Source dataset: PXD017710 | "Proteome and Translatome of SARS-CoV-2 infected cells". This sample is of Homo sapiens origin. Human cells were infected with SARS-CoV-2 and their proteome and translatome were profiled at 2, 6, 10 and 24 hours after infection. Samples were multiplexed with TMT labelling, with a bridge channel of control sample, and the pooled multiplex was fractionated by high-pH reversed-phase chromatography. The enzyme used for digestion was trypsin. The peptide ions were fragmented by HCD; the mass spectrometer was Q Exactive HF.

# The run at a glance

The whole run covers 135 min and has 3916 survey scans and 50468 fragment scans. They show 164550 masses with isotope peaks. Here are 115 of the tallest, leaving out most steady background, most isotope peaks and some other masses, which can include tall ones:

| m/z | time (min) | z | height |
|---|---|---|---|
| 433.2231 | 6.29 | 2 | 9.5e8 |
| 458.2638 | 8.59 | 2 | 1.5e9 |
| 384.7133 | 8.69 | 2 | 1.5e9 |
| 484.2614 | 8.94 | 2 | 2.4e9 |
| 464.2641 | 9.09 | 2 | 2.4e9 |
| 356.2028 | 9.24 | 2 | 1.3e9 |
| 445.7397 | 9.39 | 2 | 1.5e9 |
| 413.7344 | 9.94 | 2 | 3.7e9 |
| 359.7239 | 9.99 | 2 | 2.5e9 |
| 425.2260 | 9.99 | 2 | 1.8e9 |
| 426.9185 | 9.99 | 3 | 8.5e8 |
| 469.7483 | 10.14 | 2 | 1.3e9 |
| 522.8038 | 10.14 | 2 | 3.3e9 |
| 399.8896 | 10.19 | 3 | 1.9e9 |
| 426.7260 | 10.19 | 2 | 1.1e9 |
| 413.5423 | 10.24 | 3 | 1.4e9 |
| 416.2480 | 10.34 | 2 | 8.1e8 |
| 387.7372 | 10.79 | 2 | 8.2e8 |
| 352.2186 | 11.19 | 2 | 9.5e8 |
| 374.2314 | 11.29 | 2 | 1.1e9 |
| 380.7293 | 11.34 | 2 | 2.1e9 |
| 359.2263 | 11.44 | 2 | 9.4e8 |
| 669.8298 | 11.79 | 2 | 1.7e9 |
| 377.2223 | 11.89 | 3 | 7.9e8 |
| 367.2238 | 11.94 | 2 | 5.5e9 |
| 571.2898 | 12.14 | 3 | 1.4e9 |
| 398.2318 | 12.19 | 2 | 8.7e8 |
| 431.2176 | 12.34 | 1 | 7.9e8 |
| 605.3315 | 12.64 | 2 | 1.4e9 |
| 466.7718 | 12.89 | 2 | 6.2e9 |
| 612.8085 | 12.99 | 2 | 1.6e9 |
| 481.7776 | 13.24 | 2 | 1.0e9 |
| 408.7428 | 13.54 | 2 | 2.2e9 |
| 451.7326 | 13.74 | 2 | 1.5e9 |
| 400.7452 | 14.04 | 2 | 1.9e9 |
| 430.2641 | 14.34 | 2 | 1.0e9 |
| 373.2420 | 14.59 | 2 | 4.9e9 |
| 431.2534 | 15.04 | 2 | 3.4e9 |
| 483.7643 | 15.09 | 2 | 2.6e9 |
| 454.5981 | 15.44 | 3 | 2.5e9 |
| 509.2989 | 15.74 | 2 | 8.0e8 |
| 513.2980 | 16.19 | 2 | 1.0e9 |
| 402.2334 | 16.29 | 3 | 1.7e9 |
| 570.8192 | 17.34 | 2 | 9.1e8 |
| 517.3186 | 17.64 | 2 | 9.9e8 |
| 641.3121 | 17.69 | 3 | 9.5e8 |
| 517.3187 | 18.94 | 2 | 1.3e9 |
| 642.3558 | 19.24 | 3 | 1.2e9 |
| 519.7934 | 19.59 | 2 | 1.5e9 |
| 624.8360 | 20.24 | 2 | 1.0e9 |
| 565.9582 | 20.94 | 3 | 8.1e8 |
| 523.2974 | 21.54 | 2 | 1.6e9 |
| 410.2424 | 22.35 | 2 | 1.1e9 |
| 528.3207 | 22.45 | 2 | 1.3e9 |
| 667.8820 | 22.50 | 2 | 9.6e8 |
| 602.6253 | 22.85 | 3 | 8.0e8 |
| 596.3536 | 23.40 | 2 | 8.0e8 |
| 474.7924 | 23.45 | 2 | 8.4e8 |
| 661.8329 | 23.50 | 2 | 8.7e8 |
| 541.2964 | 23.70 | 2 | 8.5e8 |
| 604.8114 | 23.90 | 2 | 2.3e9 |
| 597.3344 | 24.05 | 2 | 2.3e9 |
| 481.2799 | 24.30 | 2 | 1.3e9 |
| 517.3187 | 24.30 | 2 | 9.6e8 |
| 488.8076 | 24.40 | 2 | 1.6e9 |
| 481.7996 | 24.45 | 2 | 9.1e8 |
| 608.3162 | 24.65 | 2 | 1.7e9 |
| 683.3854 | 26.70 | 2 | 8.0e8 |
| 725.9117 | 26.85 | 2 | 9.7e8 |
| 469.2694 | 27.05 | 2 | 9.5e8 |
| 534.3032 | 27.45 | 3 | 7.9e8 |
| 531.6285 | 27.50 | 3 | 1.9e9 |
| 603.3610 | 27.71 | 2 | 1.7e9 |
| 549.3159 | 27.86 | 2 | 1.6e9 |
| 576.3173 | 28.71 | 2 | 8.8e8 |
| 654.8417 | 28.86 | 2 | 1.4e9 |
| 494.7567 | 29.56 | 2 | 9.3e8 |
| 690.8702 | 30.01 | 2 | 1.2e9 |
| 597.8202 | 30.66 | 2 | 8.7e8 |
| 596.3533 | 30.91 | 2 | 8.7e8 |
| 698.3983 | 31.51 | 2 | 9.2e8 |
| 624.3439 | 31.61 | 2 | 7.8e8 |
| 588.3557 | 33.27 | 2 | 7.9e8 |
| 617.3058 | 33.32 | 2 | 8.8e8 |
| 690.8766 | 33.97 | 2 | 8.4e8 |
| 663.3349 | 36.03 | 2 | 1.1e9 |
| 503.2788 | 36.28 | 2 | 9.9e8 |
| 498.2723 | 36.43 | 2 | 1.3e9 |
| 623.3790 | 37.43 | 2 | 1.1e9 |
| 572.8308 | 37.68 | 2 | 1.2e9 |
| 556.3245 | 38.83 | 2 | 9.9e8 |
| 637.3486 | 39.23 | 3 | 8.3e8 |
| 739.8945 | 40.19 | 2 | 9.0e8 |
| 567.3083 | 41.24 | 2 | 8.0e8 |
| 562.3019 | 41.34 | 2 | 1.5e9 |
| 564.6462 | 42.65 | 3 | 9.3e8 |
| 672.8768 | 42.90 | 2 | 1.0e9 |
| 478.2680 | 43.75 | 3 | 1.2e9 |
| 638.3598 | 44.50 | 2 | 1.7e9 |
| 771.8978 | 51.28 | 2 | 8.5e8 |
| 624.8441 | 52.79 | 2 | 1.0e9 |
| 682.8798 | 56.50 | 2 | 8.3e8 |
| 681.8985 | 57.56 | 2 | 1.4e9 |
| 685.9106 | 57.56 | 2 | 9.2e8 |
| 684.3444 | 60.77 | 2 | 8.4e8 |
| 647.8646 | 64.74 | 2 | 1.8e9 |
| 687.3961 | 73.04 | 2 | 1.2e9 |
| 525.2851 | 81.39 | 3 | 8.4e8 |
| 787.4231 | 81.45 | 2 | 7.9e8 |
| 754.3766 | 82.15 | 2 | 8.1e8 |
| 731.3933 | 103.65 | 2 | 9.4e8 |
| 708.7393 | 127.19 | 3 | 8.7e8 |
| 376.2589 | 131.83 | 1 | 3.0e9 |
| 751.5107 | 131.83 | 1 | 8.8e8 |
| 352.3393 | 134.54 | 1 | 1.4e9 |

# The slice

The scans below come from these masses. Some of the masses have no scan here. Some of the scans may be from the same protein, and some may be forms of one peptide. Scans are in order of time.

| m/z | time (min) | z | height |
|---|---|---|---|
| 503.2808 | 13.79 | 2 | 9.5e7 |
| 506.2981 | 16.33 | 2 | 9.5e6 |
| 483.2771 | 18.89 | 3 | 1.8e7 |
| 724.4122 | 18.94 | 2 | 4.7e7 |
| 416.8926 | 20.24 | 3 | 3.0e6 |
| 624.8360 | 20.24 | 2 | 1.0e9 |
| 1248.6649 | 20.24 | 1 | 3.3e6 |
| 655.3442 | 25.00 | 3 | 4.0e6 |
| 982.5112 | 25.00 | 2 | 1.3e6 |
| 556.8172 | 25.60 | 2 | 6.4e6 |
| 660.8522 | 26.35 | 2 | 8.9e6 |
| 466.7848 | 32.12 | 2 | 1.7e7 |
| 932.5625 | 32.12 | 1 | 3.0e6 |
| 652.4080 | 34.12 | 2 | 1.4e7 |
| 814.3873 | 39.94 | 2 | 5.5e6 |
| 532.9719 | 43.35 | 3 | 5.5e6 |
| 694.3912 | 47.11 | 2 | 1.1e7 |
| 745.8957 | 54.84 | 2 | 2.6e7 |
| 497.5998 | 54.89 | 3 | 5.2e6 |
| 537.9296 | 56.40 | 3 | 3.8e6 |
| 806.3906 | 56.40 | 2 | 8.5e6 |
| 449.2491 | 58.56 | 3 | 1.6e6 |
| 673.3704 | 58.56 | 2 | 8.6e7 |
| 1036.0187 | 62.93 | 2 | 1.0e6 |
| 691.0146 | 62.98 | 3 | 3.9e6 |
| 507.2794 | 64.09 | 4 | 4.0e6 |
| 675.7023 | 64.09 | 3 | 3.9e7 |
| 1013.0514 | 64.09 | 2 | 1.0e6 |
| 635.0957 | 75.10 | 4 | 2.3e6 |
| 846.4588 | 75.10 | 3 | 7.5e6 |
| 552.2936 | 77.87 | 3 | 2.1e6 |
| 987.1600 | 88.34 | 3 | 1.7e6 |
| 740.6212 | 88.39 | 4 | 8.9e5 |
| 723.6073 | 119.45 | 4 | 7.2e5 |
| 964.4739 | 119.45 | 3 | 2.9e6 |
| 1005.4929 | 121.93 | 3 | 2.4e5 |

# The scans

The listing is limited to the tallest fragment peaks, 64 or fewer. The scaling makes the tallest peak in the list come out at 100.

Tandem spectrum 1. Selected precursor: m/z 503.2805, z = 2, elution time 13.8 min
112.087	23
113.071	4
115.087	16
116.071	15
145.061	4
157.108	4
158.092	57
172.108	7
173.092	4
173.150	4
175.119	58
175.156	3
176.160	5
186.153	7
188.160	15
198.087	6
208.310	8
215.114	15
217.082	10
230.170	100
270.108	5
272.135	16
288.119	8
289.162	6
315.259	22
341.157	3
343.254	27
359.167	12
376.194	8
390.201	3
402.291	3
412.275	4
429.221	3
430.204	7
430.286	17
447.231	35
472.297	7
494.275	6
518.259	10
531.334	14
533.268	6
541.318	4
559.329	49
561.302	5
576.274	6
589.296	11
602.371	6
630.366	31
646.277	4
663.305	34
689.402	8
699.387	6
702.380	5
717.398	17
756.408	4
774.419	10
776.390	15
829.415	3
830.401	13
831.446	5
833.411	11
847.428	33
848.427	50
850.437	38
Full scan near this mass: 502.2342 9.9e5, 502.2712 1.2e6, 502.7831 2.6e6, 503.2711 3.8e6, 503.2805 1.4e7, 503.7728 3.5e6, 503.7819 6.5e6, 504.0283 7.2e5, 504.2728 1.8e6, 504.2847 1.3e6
Fragment assignments: imm(R-NH3) 112.09; int(SG) 145.06; y1-H2O 157.11; y1-NH3 158.09; y1 175.12; y2-NH3 215.11; int(SE) 217.08; tag ion 230.17; int(SEA-H2O) 270.11; y3-NH3 272.14; int(SEA) 288.12; y3 289.16; a1 315.26; b1 343.25; y4-NH3 359.17; y4 376.19; a2 402.29; b2-H2O 412.28; y5-H2O 429.22; y5-NH3 430.20; b2 430.29; y5 447.23; precursor-H2O 2+ 494.28; a3 531.33; b3-H2O 541.32; b3 559.33; y6 576.27; a4 602.37; b4 630.37; y7-NH3 646.28; y7 663.31; a5 689.40; b5-H2O 699.39; b5 717.40; b6-H2O 756.41; b6 774.42; b7 831.45
Proposed sequence: (tmt)-LSEASGGR
Estimated probability: 0.99
Other possibilities: none
Protein: Zinc finger CCCH domain-containing protein 15 (ZC3H15, Q8WU90)

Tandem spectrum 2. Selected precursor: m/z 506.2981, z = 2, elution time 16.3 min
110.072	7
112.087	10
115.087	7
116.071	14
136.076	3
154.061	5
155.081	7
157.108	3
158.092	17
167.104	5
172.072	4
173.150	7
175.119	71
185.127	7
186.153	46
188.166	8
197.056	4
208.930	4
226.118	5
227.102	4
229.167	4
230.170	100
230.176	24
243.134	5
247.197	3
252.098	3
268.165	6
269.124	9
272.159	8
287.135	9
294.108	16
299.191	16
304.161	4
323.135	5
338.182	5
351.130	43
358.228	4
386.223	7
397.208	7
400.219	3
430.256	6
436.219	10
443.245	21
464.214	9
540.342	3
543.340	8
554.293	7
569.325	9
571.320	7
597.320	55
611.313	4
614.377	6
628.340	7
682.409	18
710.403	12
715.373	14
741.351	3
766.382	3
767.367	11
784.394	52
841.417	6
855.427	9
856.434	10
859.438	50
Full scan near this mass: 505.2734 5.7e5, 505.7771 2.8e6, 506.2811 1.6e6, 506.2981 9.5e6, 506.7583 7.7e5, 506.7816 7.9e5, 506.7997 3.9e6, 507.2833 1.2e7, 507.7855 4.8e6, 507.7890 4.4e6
Fragment assignments: -
Proposed sequence: none found

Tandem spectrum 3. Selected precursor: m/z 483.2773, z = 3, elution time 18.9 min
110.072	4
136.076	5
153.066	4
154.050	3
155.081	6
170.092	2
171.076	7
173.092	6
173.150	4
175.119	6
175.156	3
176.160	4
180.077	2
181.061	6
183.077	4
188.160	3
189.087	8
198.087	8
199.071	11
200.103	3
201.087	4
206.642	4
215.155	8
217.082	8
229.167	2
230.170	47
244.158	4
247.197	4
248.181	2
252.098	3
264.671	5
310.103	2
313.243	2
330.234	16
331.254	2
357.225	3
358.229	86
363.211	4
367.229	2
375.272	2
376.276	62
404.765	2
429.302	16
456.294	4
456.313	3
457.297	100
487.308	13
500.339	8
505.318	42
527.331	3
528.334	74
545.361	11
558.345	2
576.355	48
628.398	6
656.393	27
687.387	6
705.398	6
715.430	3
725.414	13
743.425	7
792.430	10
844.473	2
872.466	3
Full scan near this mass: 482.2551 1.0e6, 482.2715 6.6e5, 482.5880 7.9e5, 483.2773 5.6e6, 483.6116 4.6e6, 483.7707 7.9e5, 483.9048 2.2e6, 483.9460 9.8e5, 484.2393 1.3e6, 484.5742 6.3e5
Fragment assignments: int(EA-CO) 173.09; int(EA-H2O) 183.08; int(SE-CO) 189.09; int(SE-H2O) 199.07; int(AQ) 200.10; int(EA) 201.09; int(SE) 217.08; tag ion 230.17; y2-H2O 2+ 244.16; a1 330.23; b1 358.23; y1 376.28; a2 429.30; b2 457.30; y2-H2O 487.31; a3 500.34; y2 505.32; b3 528.33; y3-H2O 558.35; y3 576.36; a4 628.40; b4 656.39; y4-H2O 687.39; y4 705.40; a5 715.43; b5-H2O 725.41; b5 743.43; y5 792.43; a6 844.47; b6 872.47
Proposed sequence: (tmt)-QVAQSEAEK(tmt)
Estimated probability: 0.99
Other possibilities: none
Protein: Zinc finger CCCH domain-containing protein 15 (ZC3H15, Q8WU90)

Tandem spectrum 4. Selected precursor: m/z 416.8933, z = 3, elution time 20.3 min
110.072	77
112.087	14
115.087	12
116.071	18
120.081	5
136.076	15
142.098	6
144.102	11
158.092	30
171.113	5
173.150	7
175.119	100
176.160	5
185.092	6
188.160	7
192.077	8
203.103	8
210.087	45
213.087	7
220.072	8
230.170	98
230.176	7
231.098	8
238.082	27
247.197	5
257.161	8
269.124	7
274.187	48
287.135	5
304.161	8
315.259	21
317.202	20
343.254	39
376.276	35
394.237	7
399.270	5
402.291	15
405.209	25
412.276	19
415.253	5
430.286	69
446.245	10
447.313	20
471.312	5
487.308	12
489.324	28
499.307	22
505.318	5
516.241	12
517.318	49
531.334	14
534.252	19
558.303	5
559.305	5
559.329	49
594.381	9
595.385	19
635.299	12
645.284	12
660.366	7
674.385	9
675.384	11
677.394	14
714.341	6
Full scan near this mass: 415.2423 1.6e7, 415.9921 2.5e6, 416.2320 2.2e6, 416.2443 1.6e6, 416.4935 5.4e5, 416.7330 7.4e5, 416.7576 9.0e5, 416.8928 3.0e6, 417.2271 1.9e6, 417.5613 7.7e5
Fragment assignments: imm(R-NH3) 112.09; y1-NH3 158.09; y1 175.12; tag ion 230.17; y2-NH3 287.14; y2 304.16; a1 315.26; b1 343.25; a2 402.29; y3 405.21; b2-H2O 412.28; b2 430.29; a3 489.32; b3-H2O 499.31; y4-H2O 516.24; b3 517.32; y4 534.25; y5 635.30; y6-H2O 714.34
Proposed sequence: (tmt)-ISSPTETER
Estimated probability: 0.99
Other possibilities: none
Protein: Protein S100-A11 (S100A11, P31949)

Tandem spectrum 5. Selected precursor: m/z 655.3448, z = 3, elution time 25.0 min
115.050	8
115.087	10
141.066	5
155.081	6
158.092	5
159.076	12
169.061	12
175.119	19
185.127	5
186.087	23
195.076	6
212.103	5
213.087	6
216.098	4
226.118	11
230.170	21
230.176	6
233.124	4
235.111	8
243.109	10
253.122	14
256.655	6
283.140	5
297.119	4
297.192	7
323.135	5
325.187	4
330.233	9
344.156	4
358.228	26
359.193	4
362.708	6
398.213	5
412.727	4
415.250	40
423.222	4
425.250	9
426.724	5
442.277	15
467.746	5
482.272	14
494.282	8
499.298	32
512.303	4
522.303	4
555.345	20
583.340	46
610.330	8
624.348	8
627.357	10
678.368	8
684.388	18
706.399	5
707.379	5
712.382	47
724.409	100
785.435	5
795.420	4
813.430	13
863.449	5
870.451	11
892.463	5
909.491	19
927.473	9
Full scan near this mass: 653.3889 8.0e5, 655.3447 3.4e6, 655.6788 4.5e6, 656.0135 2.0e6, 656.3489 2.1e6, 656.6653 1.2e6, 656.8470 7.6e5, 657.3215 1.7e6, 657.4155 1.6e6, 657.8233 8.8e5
Fragment assignments: int(GG) 115.05; int(TG-H2O) 141.07; int(GP) 155.08; y1-NH3 158.09; int(TG) 159.08; y1 175.12; int(GQ) 186.09; int(GPG) 212.10; int(TGG) 216.10; int(QP) 226.12; tag ion 230.17; int(GGQ) 243.11; int(GQP) 283.14; int(GPGL) 325.19; a1 330.23; int(TGGQ) 344.16; b1 358.23; y7 2+ 362.71; b2 415.25; y4-NH3 425.25; y4 442.28; y5-NH3 482.27; y5 499.30; b3 512.30; a4 555.35; b4 583.34; y6-NH3 610.33; y6 627.36; a5 684.39; y7-NH3 707.38; b5 712.38; y7 724.41; a6 785.44; b6-H2O 795.42; b6 813.43; b7 870.45; y9-NH3 892.46; y9 909.49; b8 927.47
Proposed sequence: (tmt)-QGPAETGGQGQPQGPGLR
Estimated probability: 0.99
Other possibilities: none
Protein: Protein SCO2 homolog, mitochondrial (SCO2, O43819)

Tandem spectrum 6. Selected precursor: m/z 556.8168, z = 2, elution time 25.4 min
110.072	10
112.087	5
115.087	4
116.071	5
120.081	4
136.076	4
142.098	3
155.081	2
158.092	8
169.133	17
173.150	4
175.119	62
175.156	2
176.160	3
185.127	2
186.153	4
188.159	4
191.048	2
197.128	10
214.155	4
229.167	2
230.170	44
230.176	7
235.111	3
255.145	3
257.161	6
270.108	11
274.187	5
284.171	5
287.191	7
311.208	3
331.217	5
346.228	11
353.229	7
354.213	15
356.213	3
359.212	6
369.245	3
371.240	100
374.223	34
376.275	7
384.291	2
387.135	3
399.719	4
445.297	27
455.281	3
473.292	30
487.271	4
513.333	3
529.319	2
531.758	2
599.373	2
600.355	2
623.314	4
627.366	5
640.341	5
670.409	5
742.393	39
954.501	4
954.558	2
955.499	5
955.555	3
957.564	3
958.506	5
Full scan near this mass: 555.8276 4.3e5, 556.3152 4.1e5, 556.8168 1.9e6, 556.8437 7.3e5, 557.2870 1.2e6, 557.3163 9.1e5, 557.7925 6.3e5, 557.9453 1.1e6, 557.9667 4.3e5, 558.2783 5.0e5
Fragment assignments: imm(R-NH3) 112.09; int(PG) 155.08; y1-NH3 158.09; int(VP-CO) 169.13; y1 175.12; int(VP) 197.13; tag ion 230.17; y2-NH3 257.16; int(PGD) 270.11; y2 274.19; b1 287.19; a2 346.23; y3-H2O 353.23; y3-NH3 354.21; b2-H2O 356.21; y3 371.24; b2 374.22; a3 445.30; b3-H2O 455.28; b3 473.29; a5 599.37; y6-NH3 623.31; b5 627.37; y6 640.34; b6 742.39
Proposed sequence: (tmt)-GSVPGDPVR
Estimated probability: 0.99
Other possibilities: none
Protein: Ubiquitin-conjugating enzyme E2 Q1 (UBE2Q1, Q7Z7E8)

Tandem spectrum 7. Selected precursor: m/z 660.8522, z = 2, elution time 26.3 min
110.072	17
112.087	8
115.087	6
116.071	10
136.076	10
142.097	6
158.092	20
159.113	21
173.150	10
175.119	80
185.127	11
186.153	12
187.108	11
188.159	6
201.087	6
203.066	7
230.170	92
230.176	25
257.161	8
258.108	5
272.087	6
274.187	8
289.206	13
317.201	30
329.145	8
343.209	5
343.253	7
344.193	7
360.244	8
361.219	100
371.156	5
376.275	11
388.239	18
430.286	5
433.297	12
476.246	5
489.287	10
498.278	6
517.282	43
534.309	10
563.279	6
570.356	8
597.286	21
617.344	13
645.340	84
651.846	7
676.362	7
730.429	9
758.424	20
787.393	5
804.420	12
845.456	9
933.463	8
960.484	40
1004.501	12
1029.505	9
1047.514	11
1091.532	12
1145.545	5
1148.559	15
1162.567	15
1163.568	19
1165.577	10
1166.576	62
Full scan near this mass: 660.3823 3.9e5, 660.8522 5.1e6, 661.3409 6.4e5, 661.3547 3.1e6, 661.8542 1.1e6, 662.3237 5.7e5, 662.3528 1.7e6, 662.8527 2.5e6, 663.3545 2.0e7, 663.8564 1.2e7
Fragment assignments: imm(R-NH3) 112.09; y1-NH3 158.09; int(SV-CO) 159.11; y1 175.12; int(SV) 187.11; int(AE) 201.09; int(SD) 203.07; tag ion 230.17; y2-NH3 257.16; int(EQ) 258.11; y2 274.19; a1 289.21; b1 317.20; int(AEQ) 329.15; y3-H2O 343.21; y3-NH3 344.19; a2 360.24; y3 361.22; b2 388.24; y4 476.25; a3 489.29; b3 517.28; y5 563.28; a4 617.34; b4 645.34; precursor-H2O 2+ 651.85; y6 676.36; a5 730.43; b5 758.42; y7-NH3 787.39; y7 804.42; b6 845.46; y8 933.46; b7 960.48; y9 1004.50; b8-H2O 1029.51; b8 1047.51
Proposed sequence: (tmt)-SAEQISDSVR
Estimated probability: 0.99
Other possibilities: none
Protein: Protein SCO2 homolog, mitochondrial (SCO2, O43819)

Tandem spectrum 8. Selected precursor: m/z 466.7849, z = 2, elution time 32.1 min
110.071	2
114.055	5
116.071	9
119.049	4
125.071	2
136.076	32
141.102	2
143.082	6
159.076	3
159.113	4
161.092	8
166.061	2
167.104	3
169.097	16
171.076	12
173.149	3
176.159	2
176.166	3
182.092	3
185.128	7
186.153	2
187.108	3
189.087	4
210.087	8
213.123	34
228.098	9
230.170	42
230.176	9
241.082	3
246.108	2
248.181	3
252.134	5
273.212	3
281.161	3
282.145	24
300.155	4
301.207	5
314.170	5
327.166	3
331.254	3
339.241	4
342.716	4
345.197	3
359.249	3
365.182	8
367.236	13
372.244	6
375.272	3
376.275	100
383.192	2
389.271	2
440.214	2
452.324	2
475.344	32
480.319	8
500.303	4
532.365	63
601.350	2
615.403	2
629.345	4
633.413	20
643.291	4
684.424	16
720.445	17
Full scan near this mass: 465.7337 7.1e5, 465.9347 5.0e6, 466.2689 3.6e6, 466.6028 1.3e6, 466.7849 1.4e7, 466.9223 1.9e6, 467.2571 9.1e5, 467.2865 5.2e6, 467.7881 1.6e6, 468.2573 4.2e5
Fragment assignments: b1 114.06; int(TG) 159.08; int(VS-CO) 159.11; int(ST-CO) 161.09; int(VS-H2O) 169.10; int(ST-H2O) 171.08; a2 185.13; int(VS) 187.11; int(ST) 189.09; b2 213.12; int(STG-H2O) 228.10; tag ion 230.17; int(STG) 246.11; b3-H2O 282.15; b3 300.16; y1-NH3 359.25; y1 376.28; b4-H2O 383.19; b5-H2O 440.21; y2 475.34; y3 532.37; y4-H2O 615.40; y4 633.41; y5 720.45
Proposed sequence: (ac)-AVSTGVK(tmt)
Estimated probability: 0.99
Other possibilities: none
Protein: Ubiquitin-conjugating enzyme E2 variant 2 (UBE2V2, Q15819)

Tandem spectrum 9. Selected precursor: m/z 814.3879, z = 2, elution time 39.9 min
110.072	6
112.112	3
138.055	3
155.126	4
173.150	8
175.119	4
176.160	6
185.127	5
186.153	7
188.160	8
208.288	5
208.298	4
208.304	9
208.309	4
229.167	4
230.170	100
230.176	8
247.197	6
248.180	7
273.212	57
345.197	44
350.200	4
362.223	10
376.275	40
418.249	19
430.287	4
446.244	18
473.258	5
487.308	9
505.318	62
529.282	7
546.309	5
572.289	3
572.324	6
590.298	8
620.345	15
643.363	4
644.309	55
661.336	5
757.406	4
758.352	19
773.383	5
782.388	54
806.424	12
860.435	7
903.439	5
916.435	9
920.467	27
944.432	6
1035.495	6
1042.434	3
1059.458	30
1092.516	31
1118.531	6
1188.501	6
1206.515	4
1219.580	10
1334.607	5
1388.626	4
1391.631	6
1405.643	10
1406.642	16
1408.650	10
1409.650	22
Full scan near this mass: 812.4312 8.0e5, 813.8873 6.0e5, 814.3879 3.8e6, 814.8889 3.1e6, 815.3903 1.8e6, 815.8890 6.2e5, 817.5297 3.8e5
Fragment assignments: tag ion 230.17; b1 345.20; y1 376.28; a2 418.25; b2 446.24; y2-H2O 487.31; y2 505.32; b3-CH4SO 529.28; y3 620.35; b4-CH4SO 644.31; b5-CH4SO 758.35; precursor-CH4SO 2+ 782.39; y4 806.42; y5-NH3 903.44; y5 920.47; b6-CH4SO 944.43; y6 1035.50; b7-CH4SO 1059.46; y7-CH4SO 1118.53; b8-CH4SO 1188.50; y8-CH4SO 1219.58
Proposed sequence: (tmt)-DTM(ox)DNWDEK(tmt)
Estimated probability: 0.99
Other possibilities: none
Protein: Zinc finger CCCH domain-containing protein 15 (ZC3H15, Q8WU90)

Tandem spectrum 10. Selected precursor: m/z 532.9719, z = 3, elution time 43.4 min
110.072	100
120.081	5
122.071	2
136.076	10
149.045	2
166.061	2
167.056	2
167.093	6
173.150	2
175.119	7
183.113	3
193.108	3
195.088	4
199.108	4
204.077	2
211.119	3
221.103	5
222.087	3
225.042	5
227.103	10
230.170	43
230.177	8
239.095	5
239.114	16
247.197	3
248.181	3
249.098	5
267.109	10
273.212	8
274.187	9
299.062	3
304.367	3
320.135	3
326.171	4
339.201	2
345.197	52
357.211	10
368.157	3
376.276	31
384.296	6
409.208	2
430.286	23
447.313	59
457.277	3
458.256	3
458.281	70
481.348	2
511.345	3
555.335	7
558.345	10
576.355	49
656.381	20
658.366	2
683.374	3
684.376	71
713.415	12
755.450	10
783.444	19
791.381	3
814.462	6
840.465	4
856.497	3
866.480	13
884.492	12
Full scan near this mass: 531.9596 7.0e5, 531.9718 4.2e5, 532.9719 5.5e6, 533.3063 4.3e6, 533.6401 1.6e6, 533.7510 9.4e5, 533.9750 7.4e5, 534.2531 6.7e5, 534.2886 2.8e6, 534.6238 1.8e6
Fragment assignments: imm(H) 110.07; int(PE-CO) 199.11; int(TH-CO) 211.12; int(TH-H2O) 221.10; int(PE) 227.10; tag ion 230.17; int(TH) 239.11; int(HE-H2O) 249.10; int(HE) 267.11; int(PEV) 326.17; b1 345.20; y4 2+ 357.21; int(THE) 368.16; y1 376.28; a2 430.29; y2 447.31; b2 458.28; b3 555.34; y3-H2O 558.35; y3 576.36; a4 656.38; b4 684.38; y4 713.42; a5 755.45; b5 783.44; y5 814.46; a6 856.50; b6-H2O 866.48; b6 884.49
Proposed sequence: (tmt)-DIPEVTHEAK(tmt)
Estimated probability: 0.99
Other possibilities: none
Protein: Autophagy-related protein 13 (ATG13, O75143)

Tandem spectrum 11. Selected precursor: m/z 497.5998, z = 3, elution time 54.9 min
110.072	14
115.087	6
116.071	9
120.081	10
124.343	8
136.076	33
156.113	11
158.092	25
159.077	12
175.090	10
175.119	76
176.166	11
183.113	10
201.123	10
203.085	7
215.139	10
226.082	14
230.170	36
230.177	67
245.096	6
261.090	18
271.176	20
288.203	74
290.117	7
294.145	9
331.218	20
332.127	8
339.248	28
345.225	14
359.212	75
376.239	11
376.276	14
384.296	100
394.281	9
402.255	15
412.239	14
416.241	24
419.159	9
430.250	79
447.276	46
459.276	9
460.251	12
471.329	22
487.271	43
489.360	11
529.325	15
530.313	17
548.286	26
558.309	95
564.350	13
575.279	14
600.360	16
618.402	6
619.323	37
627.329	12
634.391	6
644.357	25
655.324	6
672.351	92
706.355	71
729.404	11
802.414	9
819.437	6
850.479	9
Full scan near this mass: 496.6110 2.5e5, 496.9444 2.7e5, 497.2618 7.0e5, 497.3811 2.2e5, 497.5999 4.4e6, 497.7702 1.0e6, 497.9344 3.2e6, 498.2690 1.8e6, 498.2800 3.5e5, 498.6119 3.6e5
Fragment assignments: y1-NH3 158.09; int(SA) 159.08; int(AM-CO) 175.09; y1 175.12; int(LS-H2O) 183.11; int(LS) 201.12; int(AM) 203.09; tag ion 230.17; int(ME) 261.09; y2-NH3 271.18; y2 288.20; int(SAM) 290.12; a1 331.22; int(AME) 332.13; b1 359.21; a2 402.26; b2-H2O 412.24; int(SAME) 419.16; b2 430.25; a3 530.31; y4 548.29; b3 558.31; y5 619.32; a4 644.36; b4-NH3 655.32; b4 672.35; y6 706.36; y7-NH3 802.41; y7 819.44
Proposed sequence: (tmt)-EAQNLSAMEIR
Estimated probability: 0.99
Other possibilities: none
Protein: Isoleucine--tRNA ligase, mitochondrial (IARS2, Q9NSE4)

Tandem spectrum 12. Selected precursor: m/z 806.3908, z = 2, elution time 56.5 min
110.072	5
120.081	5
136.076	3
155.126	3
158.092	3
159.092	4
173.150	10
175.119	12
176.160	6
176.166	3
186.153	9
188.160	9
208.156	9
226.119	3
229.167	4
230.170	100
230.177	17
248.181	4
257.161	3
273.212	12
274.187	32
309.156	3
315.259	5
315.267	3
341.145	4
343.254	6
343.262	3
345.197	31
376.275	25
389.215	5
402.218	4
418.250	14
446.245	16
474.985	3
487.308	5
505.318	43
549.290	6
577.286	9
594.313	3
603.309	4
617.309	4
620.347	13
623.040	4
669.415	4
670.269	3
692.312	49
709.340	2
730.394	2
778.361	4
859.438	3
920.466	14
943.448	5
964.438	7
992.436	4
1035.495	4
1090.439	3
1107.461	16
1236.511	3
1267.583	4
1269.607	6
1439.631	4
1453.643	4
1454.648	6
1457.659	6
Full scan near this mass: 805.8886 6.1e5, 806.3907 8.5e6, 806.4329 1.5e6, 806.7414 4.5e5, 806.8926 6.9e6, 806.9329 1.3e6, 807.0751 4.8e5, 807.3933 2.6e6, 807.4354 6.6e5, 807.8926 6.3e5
Against scan 9, this peptide measures about 15.99 Da lighter. The peaks in common include that scan's b1, b2, y1, y2, y3, y5 and y6.
Fragment assignments: imm(W) 159.09; tag ion 230.17; b1 345.20; y1 376.28; a2 418.25; b2 446.25; y2-H2O 487.31; y2 505.32; a3 549.29; b3 577.29; y3 620.35; b4 692.31; y5 920.47; a6 964.44; b6 992.44; y6 1035.50; b7-NH3 1090.44; b7 1107.46; b8 1236.51; y8 1267.58
Proposed sequence: (tmt)-DTMDNWDEK(tmt)
Estimated probability: 0.99
Other possibilities: none
Protein: Zinc finger CCCH domain-containing protein 15 (ZC3H15, Q8WU90)

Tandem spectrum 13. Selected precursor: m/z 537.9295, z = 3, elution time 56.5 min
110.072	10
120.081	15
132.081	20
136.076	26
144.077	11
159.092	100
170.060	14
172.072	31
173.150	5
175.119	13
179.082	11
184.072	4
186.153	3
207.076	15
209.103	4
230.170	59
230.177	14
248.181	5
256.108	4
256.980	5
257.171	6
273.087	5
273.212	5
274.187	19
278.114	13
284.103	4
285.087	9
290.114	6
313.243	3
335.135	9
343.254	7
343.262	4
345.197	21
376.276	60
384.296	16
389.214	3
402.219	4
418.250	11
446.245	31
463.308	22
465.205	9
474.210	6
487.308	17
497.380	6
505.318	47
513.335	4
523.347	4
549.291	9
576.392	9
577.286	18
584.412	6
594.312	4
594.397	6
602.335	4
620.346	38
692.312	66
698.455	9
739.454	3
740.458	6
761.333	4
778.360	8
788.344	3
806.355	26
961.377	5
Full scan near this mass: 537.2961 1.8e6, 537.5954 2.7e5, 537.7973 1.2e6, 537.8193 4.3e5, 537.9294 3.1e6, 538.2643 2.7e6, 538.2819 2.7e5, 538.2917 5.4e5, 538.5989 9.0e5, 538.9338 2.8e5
The same neutral mass as scan 12, at another charge and at about the same time. Shared peaks include scan 12's b1, b2, b3, b4, y1, y2 and y3.
Fragment assignments: imm(W) 159.09; tag ion 230.17; b1 345.20; y1 376.28; a2 418.25; b2 446.25; y2-H2O 487.31; y2 505.32; a3 549.29; b3 577.29; y3-H2O 602.34; y3 620.35; b4 692.31; a5 778.36; b5-H2O 788.34; b5 806.36
Proposed sequence: (tmt)-DTMDNWDEK(tmt)
Estimated probability: 0.99
Other possibilities: none
Protein: Zinc finger CCCH domain-containing protein 15 (ZC3H15, Q8WU90)

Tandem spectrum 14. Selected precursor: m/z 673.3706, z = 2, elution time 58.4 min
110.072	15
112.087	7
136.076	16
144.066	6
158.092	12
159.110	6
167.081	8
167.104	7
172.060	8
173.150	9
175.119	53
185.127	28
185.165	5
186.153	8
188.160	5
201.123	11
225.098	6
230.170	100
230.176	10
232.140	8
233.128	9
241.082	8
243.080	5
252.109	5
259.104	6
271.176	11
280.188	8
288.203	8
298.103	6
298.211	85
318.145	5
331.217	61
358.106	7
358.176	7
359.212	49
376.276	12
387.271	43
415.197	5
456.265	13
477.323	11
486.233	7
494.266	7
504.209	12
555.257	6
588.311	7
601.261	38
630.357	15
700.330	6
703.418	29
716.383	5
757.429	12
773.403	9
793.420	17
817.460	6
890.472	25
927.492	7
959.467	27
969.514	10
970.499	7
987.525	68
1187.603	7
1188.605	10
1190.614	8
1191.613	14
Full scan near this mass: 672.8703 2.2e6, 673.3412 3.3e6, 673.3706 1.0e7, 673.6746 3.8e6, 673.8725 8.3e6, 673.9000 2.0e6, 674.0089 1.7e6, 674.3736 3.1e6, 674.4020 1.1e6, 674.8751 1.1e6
Fragment assignments: imm(R-NH3) 112.09; imm(Y) 136.08; y1-NH3 158.09; y1 175.12; tag ion 230.17; y2-NH3 271.18; y2 288.20; int(PYG) 318.15; a1 331.22; int(PPY) 358.18; b1 359.21; y3 387.27; int(PPYG) 415.20; b2 456.27; int(PPYGA) 486.23; y9 2+ 494.27; int(PYGAD) 504.21; int(PPYGAD) 601.26; y6 630.36; b4 716.38; b5 773.40; y7 793.42; y8 890.47; b7 959.47; y9-H2O 969.51; y9-NH3 970.50; y9 987.53
Proposed sequence: (tmt)-EPPYGADVLR
Estimated probability: 0.99
Other possibilities: none
Protein: Isoleucine--tRNA ligase, mitochondrial (IARS2, Q9NSE4)

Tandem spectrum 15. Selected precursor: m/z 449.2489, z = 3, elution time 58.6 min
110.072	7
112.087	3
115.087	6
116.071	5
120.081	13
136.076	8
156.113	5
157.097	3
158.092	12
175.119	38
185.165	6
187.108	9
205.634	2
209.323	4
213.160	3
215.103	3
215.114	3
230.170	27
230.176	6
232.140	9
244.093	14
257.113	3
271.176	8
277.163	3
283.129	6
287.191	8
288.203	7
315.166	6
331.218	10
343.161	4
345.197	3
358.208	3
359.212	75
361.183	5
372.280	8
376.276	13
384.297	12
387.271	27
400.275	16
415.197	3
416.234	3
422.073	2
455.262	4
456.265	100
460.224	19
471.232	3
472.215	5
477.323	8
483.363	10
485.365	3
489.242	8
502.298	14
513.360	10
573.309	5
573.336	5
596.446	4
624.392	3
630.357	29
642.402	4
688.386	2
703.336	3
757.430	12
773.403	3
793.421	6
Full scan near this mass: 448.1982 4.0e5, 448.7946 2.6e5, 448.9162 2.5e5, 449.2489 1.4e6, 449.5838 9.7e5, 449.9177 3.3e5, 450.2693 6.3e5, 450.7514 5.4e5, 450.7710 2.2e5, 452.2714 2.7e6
The same neutral mass as scan 14, at another charge and at about the same time. Recurring here: scan 14's b1, b2, b5, y1, y2, y3, y6 and y7.
Fragment assignments: imm(R-NH3) 112.09; imm(Y) 136.08; y1-NH3 158.09; y1 175.12; int(VL-CO) 185.17; int(DV-CO) 187.11; int(VL) 213.16; int(DV) 215.10; tag ion 230.17; int(GAD) 244.09; y2-NH3 271.18; y2 288.20; a1 331.22; int(GADV) 343.16; b1 359.21; y3 387.27; int(PPYG) 415.20; b2 456.27; y4 502.30; y5 573.34; y6 630.36; b5 773.40; y7 793.42
Proposed sequence: (tmt)-EPPYGADVLR
Estimated probability: 0.99
Other possibilities: none
Protein: Isoleucine--tRNA ligase, mitochondrial (IARS2, Q9NSE4)

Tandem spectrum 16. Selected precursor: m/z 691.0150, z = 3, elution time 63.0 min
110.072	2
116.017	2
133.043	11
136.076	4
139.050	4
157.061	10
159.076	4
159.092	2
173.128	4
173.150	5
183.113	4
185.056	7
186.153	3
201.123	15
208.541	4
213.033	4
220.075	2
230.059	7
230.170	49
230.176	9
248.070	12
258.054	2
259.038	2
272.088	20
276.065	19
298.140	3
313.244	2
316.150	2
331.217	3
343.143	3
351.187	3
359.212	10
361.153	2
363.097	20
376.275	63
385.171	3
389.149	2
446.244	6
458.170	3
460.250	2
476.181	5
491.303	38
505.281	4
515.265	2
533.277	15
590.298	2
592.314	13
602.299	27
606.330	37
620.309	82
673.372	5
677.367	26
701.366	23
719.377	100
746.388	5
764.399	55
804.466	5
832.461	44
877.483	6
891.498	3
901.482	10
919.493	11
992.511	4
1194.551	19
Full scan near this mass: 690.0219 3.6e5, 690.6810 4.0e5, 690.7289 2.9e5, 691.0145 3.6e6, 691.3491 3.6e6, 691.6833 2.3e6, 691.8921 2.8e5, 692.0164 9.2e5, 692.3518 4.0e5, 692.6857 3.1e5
Fragment assignments: imm(C(cam)) 133.04; int(SA) 159.08; int(LS-CO) 173.13; int(LS-H2O) 183.11; int(LS) 201.12; int(SC(cam)-CO) 220.08; int(SC(cam)-H2O) 230.06; tag ion 230.17; int(SC(cam)) 248.07; int(C(cam)D) 276.07; int(DIS-H2O) 298.14; int(DIS) 316.15; a1 331.22; int(LSC(cam)-H2O) 343.14; b1 359.21; int(LSC(cam)) 361.15; int(SC(cam)D) 363.10; y1 376.28; int(C(cam)DI) 389.15; b2 446.24; int(LSC(cam)D) 476.18; y2 491.30; a3 505.28; b3-H2O 515.27; b3 533.28; a4 592.31; b4-H2O 602.30; y3 606.33; b4 620.31; y4 677.37; b5-H2O 701.37; b5 719.38; y5-H2O 746.39; y5 764.40; a6 804.47; b6 832.46; y6 877.48; a7 891.50; b7-H2O 901.48; b7 919.49; y7 992.51; b9 1194.55
Proposed sequence: (tmt)-ESSSVLSC(cam)DISADDK(tmt)
Estimated probability: 0.99
Other possibilities: none
Protein: Transducin-like enhancer protein 3 (TLE3, Q04726)

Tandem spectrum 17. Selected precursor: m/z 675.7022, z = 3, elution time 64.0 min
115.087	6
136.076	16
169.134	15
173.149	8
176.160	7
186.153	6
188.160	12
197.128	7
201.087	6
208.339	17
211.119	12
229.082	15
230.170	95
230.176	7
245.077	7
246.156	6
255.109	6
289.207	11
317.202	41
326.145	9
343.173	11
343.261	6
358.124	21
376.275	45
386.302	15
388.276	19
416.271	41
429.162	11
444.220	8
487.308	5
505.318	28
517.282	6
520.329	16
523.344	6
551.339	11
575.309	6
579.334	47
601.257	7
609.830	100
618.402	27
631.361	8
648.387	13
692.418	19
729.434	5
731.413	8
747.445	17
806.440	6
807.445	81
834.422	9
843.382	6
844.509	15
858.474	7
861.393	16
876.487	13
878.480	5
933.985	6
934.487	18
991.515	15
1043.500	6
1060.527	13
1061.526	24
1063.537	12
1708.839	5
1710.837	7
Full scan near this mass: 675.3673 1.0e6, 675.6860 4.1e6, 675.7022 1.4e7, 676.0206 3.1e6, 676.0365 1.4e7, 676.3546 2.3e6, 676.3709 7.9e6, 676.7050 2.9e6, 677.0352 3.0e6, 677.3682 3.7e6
Fragment assignments: imm(Y) 136.08; tag ion 230.17; int(DE) 245.08; a1 289.21; b1 317.20; int(DAR) 343.17; y1 376.28; a2 388.28; b2 416.27; y2-H2O 487.31; y2 505.32; a3 551.34; b8 2+ 575.31; b3 579.33; y8 2+ 609.83; y3 618.40; b4 692.42; y4-H2O 729.43; y4 747.45; b5 807.45; y5-H2O 858.47; y5 876.49; b6 878.48; y6 991.52
Proposed sequence: (tmt)-SVYIDARDEELEK(tmt)
Estimated probability: 0.99
Other possibilities: none
Protein: Zinc finger CCCH domain-containing protein 15 (ZC3H15, Q8WU90)

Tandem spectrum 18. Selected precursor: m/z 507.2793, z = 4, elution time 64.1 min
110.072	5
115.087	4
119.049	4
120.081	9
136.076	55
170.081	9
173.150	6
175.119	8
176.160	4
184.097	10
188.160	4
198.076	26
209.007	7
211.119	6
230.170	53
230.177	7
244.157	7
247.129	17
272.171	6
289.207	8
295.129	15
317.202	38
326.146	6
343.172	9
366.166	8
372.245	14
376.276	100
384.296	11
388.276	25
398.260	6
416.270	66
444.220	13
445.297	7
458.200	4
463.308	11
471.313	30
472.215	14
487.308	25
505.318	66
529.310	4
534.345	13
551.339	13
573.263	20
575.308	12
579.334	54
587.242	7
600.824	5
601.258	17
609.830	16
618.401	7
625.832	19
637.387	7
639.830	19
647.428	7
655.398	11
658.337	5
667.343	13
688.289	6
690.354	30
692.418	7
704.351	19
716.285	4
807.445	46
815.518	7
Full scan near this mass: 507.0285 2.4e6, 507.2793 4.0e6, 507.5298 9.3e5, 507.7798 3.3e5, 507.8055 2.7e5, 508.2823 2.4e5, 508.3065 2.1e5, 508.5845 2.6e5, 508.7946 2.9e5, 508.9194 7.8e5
Fragment assignments: imm(Y) 136.08; tag ion 230.17; y2-H2O 2+ 244.16; a1 289.21; b1 317.20; int(DAR) 343.17; y1 376.28; a2 388.28; b2-H2O 398.26; b2 416.27; int(DARD) 458.20; int(ARDE) 472.22; y2-H2O 487.31; y2 505.32; a3 551.34; b8 2+ 575.31; b3 579.33; y8-H2O 2+ 600.82; y8 2+ 609.83; y3 618.40; b9 2+ 639.83; y9-H2O 2+ 658.34; y9 2+ 667.34; b4 692.42; b10 2+ 704.35; b5 807.45
Proposed sequence: (tmt)-SVYIDARDEELEK(tmt) at M+1
Estimated probability: 0.99
Other possibilities: none
Protein: Zinc finger CCCH domain-containing protein 15 (ZC3H15, Q8WU90)

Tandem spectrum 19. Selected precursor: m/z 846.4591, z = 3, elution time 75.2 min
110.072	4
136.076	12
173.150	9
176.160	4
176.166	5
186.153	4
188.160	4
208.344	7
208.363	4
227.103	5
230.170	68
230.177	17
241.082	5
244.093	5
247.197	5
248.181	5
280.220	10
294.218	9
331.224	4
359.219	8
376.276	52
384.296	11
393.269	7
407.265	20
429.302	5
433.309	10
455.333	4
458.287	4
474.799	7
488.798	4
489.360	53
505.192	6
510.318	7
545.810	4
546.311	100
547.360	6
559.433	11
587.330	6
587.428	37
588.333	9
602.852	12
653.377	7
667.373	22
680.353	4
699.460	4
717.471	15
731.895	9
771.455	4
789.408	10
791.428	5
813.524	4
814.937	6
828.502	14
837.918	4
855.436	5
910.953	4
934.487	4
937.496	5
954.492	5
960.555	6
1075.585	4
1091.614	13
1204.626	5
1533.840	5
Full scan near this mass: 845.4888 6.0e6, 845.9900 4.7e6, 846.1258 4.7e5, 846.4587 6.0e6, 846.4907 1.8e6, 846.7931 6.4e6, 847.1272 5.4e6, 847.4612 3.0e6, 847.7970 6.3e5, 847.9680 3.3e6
Fragment assignments: imm(Y) 136.08; int(PE) 227.10; tag ion 230.17; int(DQ) 244.09; b1 2+ 294.22; y1 376.28; b3 2+ 407.27; b4 2+ 488.80; y2 489.36; int(PEYD) 505.19; b5 2+ 546.31; a1 559.43; b1 587.43; b6 2+ 602.85; b7 2+ 667.37; y4-H2O 699.46; y4 717.47; b8 2+ 731.90; b9 2+ 789.41; b3 813.52; y5-NH3 828.50; b10-H2O 2+ 837.92; b11 2+ 910.95; y6 960.56; y7 1075.59; b5 1091.61; y8 1204.63
Proposed sequence: (tmt)-K(tmt)PEYDLEEDDQEVLK(tmt)
Estimated probability: 0.99
Other possibilities: none
Protein: Origin recognition complex subunit 2 (ORC2, Q13416)

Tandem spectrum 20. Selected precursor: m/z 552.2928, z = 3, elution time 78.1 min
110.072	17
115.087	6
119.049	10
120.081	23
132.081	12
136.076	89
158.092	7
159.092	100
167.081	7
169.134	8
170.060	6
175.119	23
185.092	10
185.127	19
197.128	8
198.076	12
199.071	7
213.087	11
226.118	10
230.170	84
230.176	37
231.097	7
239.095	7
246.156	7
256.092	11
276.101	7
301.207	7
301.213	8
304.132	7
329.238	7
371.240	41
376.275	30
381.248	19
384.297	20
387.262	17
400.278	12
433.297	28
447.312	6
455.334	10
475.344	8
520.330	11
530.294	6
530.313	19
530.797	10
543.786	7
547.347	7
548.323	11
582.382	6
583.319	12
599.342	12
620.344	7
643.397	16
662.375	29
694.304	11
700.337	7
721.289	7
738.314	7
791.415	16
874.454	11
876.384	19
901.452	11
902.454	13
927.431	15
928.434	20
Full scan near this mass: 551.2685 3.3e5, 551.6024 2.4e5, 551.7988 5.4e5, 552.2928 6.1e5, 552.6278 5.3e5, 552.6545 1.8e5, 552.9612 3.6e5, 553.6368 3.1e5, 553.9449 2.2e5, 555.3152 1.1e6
Fragment assignments: -
Proposed sequence: no confident match

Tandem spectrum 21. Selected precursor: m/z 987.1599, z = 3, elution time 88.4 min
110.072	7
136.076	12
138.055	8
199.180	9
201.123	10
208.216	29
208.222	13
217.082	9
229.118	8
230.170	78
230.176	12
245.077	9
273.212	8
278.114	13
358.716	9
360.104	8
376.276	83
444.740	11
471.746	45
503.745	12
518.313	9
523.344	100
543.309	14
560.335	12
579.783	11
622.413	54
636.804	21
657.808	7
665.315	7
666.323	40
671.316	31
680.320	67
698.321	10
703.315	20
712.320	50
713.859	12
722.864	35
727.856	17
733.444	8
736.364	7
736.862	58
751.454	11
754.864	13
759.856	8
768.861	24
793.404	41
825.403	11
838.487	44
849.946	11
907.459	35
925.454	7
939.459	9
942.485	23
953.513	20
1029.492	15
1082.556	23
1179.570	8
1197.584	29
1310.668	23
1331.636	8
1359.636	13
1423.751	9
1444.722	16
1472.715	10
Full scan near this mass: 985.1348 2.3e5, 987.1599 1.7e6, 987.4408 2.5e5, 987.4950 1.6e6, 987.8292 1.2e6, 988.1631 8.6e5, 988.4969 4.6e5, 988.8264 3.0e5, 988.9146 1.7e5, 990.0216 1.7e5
Fragment assignments: int(SL) 201.12; int(SE) 217.08; int(LD) 229.12; tag ion 230.17; int(DE) 245.08; int(DED) 360.10; y1 376.28; b7 2+ 503.75; y2 523.34; b3-NH3 543.31; b3 560.34; y3 622.41; b12-H2O 2+ 703.32; b12 2+ 712.32; y4-H2O 733.44; y4 751.45; b13-H2O 2+ 759.86; b13 2+ 768.86; b14 2+ 825.40; y5 838.49; b16 2+ 939.46; b7-CH4SO 942.49; y6 953.51; y7 1082.56; y8-H2O 1179.57; y8 1197.58; y9 1310.67; b12-CH4SO 1359.64; y10 1423.75; b13-CH4SO 1472.72
Proposed sequence: (tmt)-SSRPSM(ox)DSEGGSLLLDEDSEVFK(tmt)
Estimated probability: 0.99
Other possibilities: none
Protein: PDZ and LIM domain protein 2 (PDLIM2, Q96JY6)

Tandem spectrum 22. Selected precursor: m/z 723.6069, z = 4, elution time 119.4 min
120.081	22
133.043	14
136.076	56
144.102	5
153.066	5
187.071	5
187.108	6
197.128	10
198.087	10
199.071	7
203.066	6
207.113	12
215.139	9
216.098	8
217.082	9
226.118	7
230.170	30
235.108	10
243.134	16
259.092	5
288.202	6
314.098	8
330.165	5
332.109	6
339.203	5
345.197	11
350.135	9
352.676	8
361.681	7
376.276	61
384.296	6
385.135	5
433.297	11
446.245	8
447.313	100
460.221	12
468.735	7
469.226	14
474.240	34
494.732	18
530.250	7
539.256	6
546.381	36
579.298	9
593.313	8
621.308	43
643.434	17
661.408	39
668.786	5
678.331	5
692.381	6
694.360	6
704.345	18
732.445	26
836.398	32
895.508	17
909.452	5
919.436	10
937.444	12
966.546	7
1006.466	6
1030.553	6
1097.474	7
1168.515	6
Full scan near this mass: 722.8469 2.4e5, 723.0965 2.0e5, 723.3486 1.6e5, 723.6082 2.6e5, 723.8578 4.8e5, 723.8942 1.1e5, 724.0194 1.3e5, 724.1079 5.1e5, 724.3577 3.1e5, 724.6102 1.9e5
Fragment assignments: imm(F) 120.08; imm(C(cam)) 133.04; imm(Y) 136.08; int(AD) 187.07; int(TN-H2O) 198.09; int(SE-H2O) 199.07; int(DS) 203.07; int(AY-CO) 207.11; int(EI-CO) 215.14; int(TN) 216.10; int(SE) 217.08; tag ion 230.17; int(AY) 235.11; int(EI) 243.13; int(DSE-H2O) 314.10; int(SEI) 330.17; int(DSE) 332.11; b1 345.20; int(YAD) 350.14; y1 376.28; a2 446.25; y2 447.31; b2 474.24; y3 546.38; a3 593.31; b3 621.31; y4 661.41; b4-H2O 704.35; y5 732.45; b5 836.40; y6 895.51; a6 909.45; b6-H2O 919.44; b6 937.44; y7 966.55; b7 1097.47; b8 1168.52
Proposed sequence: (tmt)-DEFTNTC(cam)AADSEIELAYADVAK(tmt)
Estimated probability: 0.99
Other possibilities: none
Protein: Chloride intracellular channel protein 5 (CLIC5, Q9NZA1)

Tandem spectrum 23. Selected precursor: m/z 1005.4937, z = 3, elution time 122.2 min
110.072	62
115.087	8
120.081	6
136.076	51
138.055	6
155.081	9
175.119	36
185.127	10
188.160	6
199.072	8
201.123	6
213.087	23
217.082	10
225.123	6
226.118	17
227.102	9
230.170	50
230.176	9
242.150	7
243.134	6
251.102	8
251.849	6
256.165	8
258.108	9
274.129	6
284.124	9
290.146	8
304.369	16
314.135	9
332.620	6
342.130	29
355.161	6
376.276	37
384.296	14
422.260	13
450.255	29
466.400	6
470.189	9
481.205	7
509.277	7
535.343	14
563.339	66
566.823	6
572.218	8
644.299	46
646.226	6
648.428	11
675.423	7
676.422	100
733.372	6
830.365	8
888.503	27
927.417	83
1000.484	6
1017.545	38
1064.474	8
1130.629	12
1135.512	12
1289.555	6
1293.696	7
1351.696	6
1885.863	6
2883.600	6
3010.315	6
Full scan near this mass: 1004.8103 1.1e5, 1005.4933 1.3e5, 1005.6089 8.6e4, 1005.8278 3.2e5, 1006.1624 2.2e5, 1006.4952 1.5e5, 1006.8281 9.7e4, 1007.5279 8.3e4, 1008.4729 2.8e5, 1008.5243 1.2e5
Fragment assignments: imm(H) 110.07; imm(Y) 136.08; int(PG) 155.08; y1 175.12; int(SE-H2O) 199.07; int(PD) 213.09; int(SE) 217.08; int(EI-H2O) 225.12; int(PQ) 226.12; int(EP) 227.10; tag ion 230.17; int(LQ) 242.15; int(EI) 243.13; int(YS) 251.10; int(QE) 258.11; y4 2+ 274.13; int(PGE) 284.12; y2 290.15; int(PDE) 342.13; int(EPQ) 355.16; a2 422.26; b2 450.26; int(PQED) 470.19; a3 535.34; b3 563.34; y5 644.30; a4 648.43; b4 676.42; y7 830.37; b6 888.50; y8 927.42; b7 1017.55; y9 1064.47; b8 1130.63; y10 1135.51; b9 1293.70
Proposed sequence: (tmt)-GYLLPDEIYSELQEAHPGEPQEDR
Estimated probability: 0.99
Other possibilities: none
Protein: Chloride intracellular channel protein 5 (CLIC5, Q9NZA1)

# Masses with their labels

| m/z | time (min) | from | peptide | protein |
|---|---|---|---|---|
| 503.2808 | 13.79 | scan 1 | (tmt)-LSEASGGR | ZC3H15 |
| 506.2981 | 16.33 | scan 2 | unknown | - |
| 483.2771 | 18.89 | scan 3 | (tmt)-QVAQSEAEK(tmt) | ZC3H15 |
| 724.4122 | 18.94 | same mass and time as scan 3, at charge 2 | (tmt)-QVAQSEAEK(tmt) | ZC3H15 |
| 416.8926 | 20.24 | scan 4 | (tmt)-ISSPTETER | S100A11 |
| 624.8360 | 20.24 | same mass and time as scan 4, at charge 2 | (tmt)-ISSPTETER | S100A11 |
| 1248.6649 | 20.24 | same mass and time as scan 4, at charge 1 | (tmt)-ISSPTETER | S100A11 |
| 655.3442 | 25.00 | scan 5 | (tmt)-QGPAETGGQGQPQGPGLR | SCO2 |
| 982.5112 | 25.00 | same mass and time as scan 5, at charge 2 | (tmt)-QGPAETGGQGQPQGPGLR | SCO2 |
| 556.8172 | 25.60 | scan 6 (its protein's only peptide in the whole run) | (tmt)-GSVPGDPVR | UBE2Q1 (rests on one peptide) |
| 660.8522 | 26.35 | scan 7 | (tmt)-SAEQISDSVR | SCO2 |
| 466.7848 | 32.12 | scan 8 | (ac)-AVSTGVK(tmt) | UBE2V2 |
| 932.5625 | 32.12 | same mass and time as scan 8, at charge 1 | (ac)-AVSTGVK(tmt) | UBE2V2 |
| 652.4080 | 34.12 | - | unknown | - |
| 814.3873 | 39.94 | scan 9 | (tmt)-DTM(ox)DNWDEK(tmt) | ZC3H15 |
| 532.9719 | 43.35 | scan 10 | (tmt)-DIPEVTHEAK(tmt) | ATG13 |
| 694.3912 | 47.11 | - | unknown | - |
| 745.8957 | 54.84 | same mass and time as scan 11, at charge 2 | (tmt)-EAQNLSAMEIR | IARS2 |
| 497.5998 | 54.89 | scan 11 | (tmt)-EAQNLSAMEIR | IARS2 |
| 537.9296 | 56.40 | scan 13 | (tmt)-DTMDNWDEK(tmt) | ZC3H15 |
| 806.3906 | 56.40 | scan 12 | (tmt)-DTMDNWDEK(tmt) | ZC3H15 |
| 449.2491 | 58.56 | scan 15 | (tmt)-EPPYGADVLR | IARS2 |
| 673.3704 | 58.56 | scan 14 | (tmt)-EPPYGADVLR | IARS2 |
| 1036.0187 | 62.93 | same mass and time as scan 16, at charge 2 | (tmt)-ESSSVLSC(cam)DISADDK(tmt) | TLE3 |
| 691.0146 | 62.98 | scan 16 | (tmt)-ESSSVLSC(cam)DISADDK(tmt) | TLE3 |
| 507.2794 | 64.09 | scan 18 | (tmt)-SVYIDARDEELEK(tmt) at M+1 | ZC3H15 |
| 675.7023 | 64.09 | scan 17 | (tmt)-SVYIDARDEELEK(tmt) | ZC3H15 |
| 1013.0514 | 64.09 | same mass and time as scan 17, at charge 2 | (tmt)-SVYIDARDEELEK(tmt) | ZC3H15 |
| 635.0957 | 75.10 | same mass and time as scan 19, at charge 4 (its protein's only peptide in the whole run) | (tmt)-K(tmt)PEYDLEEDDQEVLK(tmt) | ORC2 (rests on one peptide) |
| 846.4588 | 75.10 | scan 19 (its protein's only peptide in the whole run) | (tmt)-K(tmt)PEYDLEEDDQEVLK(tmt) | ORC2 (rests on one peptide) |
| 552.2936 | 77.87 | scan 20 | unknown | - |
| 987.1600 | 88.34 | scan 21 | (tmt)-SSRPSM(ox)DSEGGSLLLDEDSEVFK(tmt) | PDLIM2 |
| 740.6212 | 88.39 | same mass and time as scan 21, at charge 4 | (tmt)-SSRPSM(ox)DSEGGSLLLDEDSEVFK(tmt) | PDLIM2 |
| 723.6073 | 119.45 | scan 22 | (tmt)-DEFTNTC(cam)AADSEIELAYADVAK(tmt) | CLIC5 |
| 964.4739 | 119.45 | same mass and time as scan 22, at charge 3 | (tmt)-DEFTNTC(cam)AADSEIELAYADVAK(tmt) | CLIC5 |
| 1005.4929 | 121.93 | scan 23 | (tmt)-GYLLPDEIYSELQEAHPGEPQEDR | CLIC5 |

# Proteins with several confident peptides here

- Scans 1, 3, 9, 12, 13, 17 and 18: 4 peptides of Zinc finger CCCH domain-containing protein 15 (ZC3H15, Q8WU90). These scans cover residues 59-67, 135-156 and 367-374 of its 426 residues.
- Scans 5 and 7: 2 peptides of Protein SCO2 homolog, mitochondrial (SCO2, O43819). These scans cover residues 41-58 and 246-255 of its 266 residues.
- Scans 11, 14 and 15: 2 peptides of Isoleucine--tRNA ligase, mitochondrial (IARS2, Q9NSE4). These scans cover residues 171-181 and 688-697 of its 1012 residues.
- Scans 22 and 23: 2 peptides of Chloride intracellular channel protein 5 (CLIC5, Q9NZA1). These scans cover residues 80-103 and 384-405 of its 410 residues.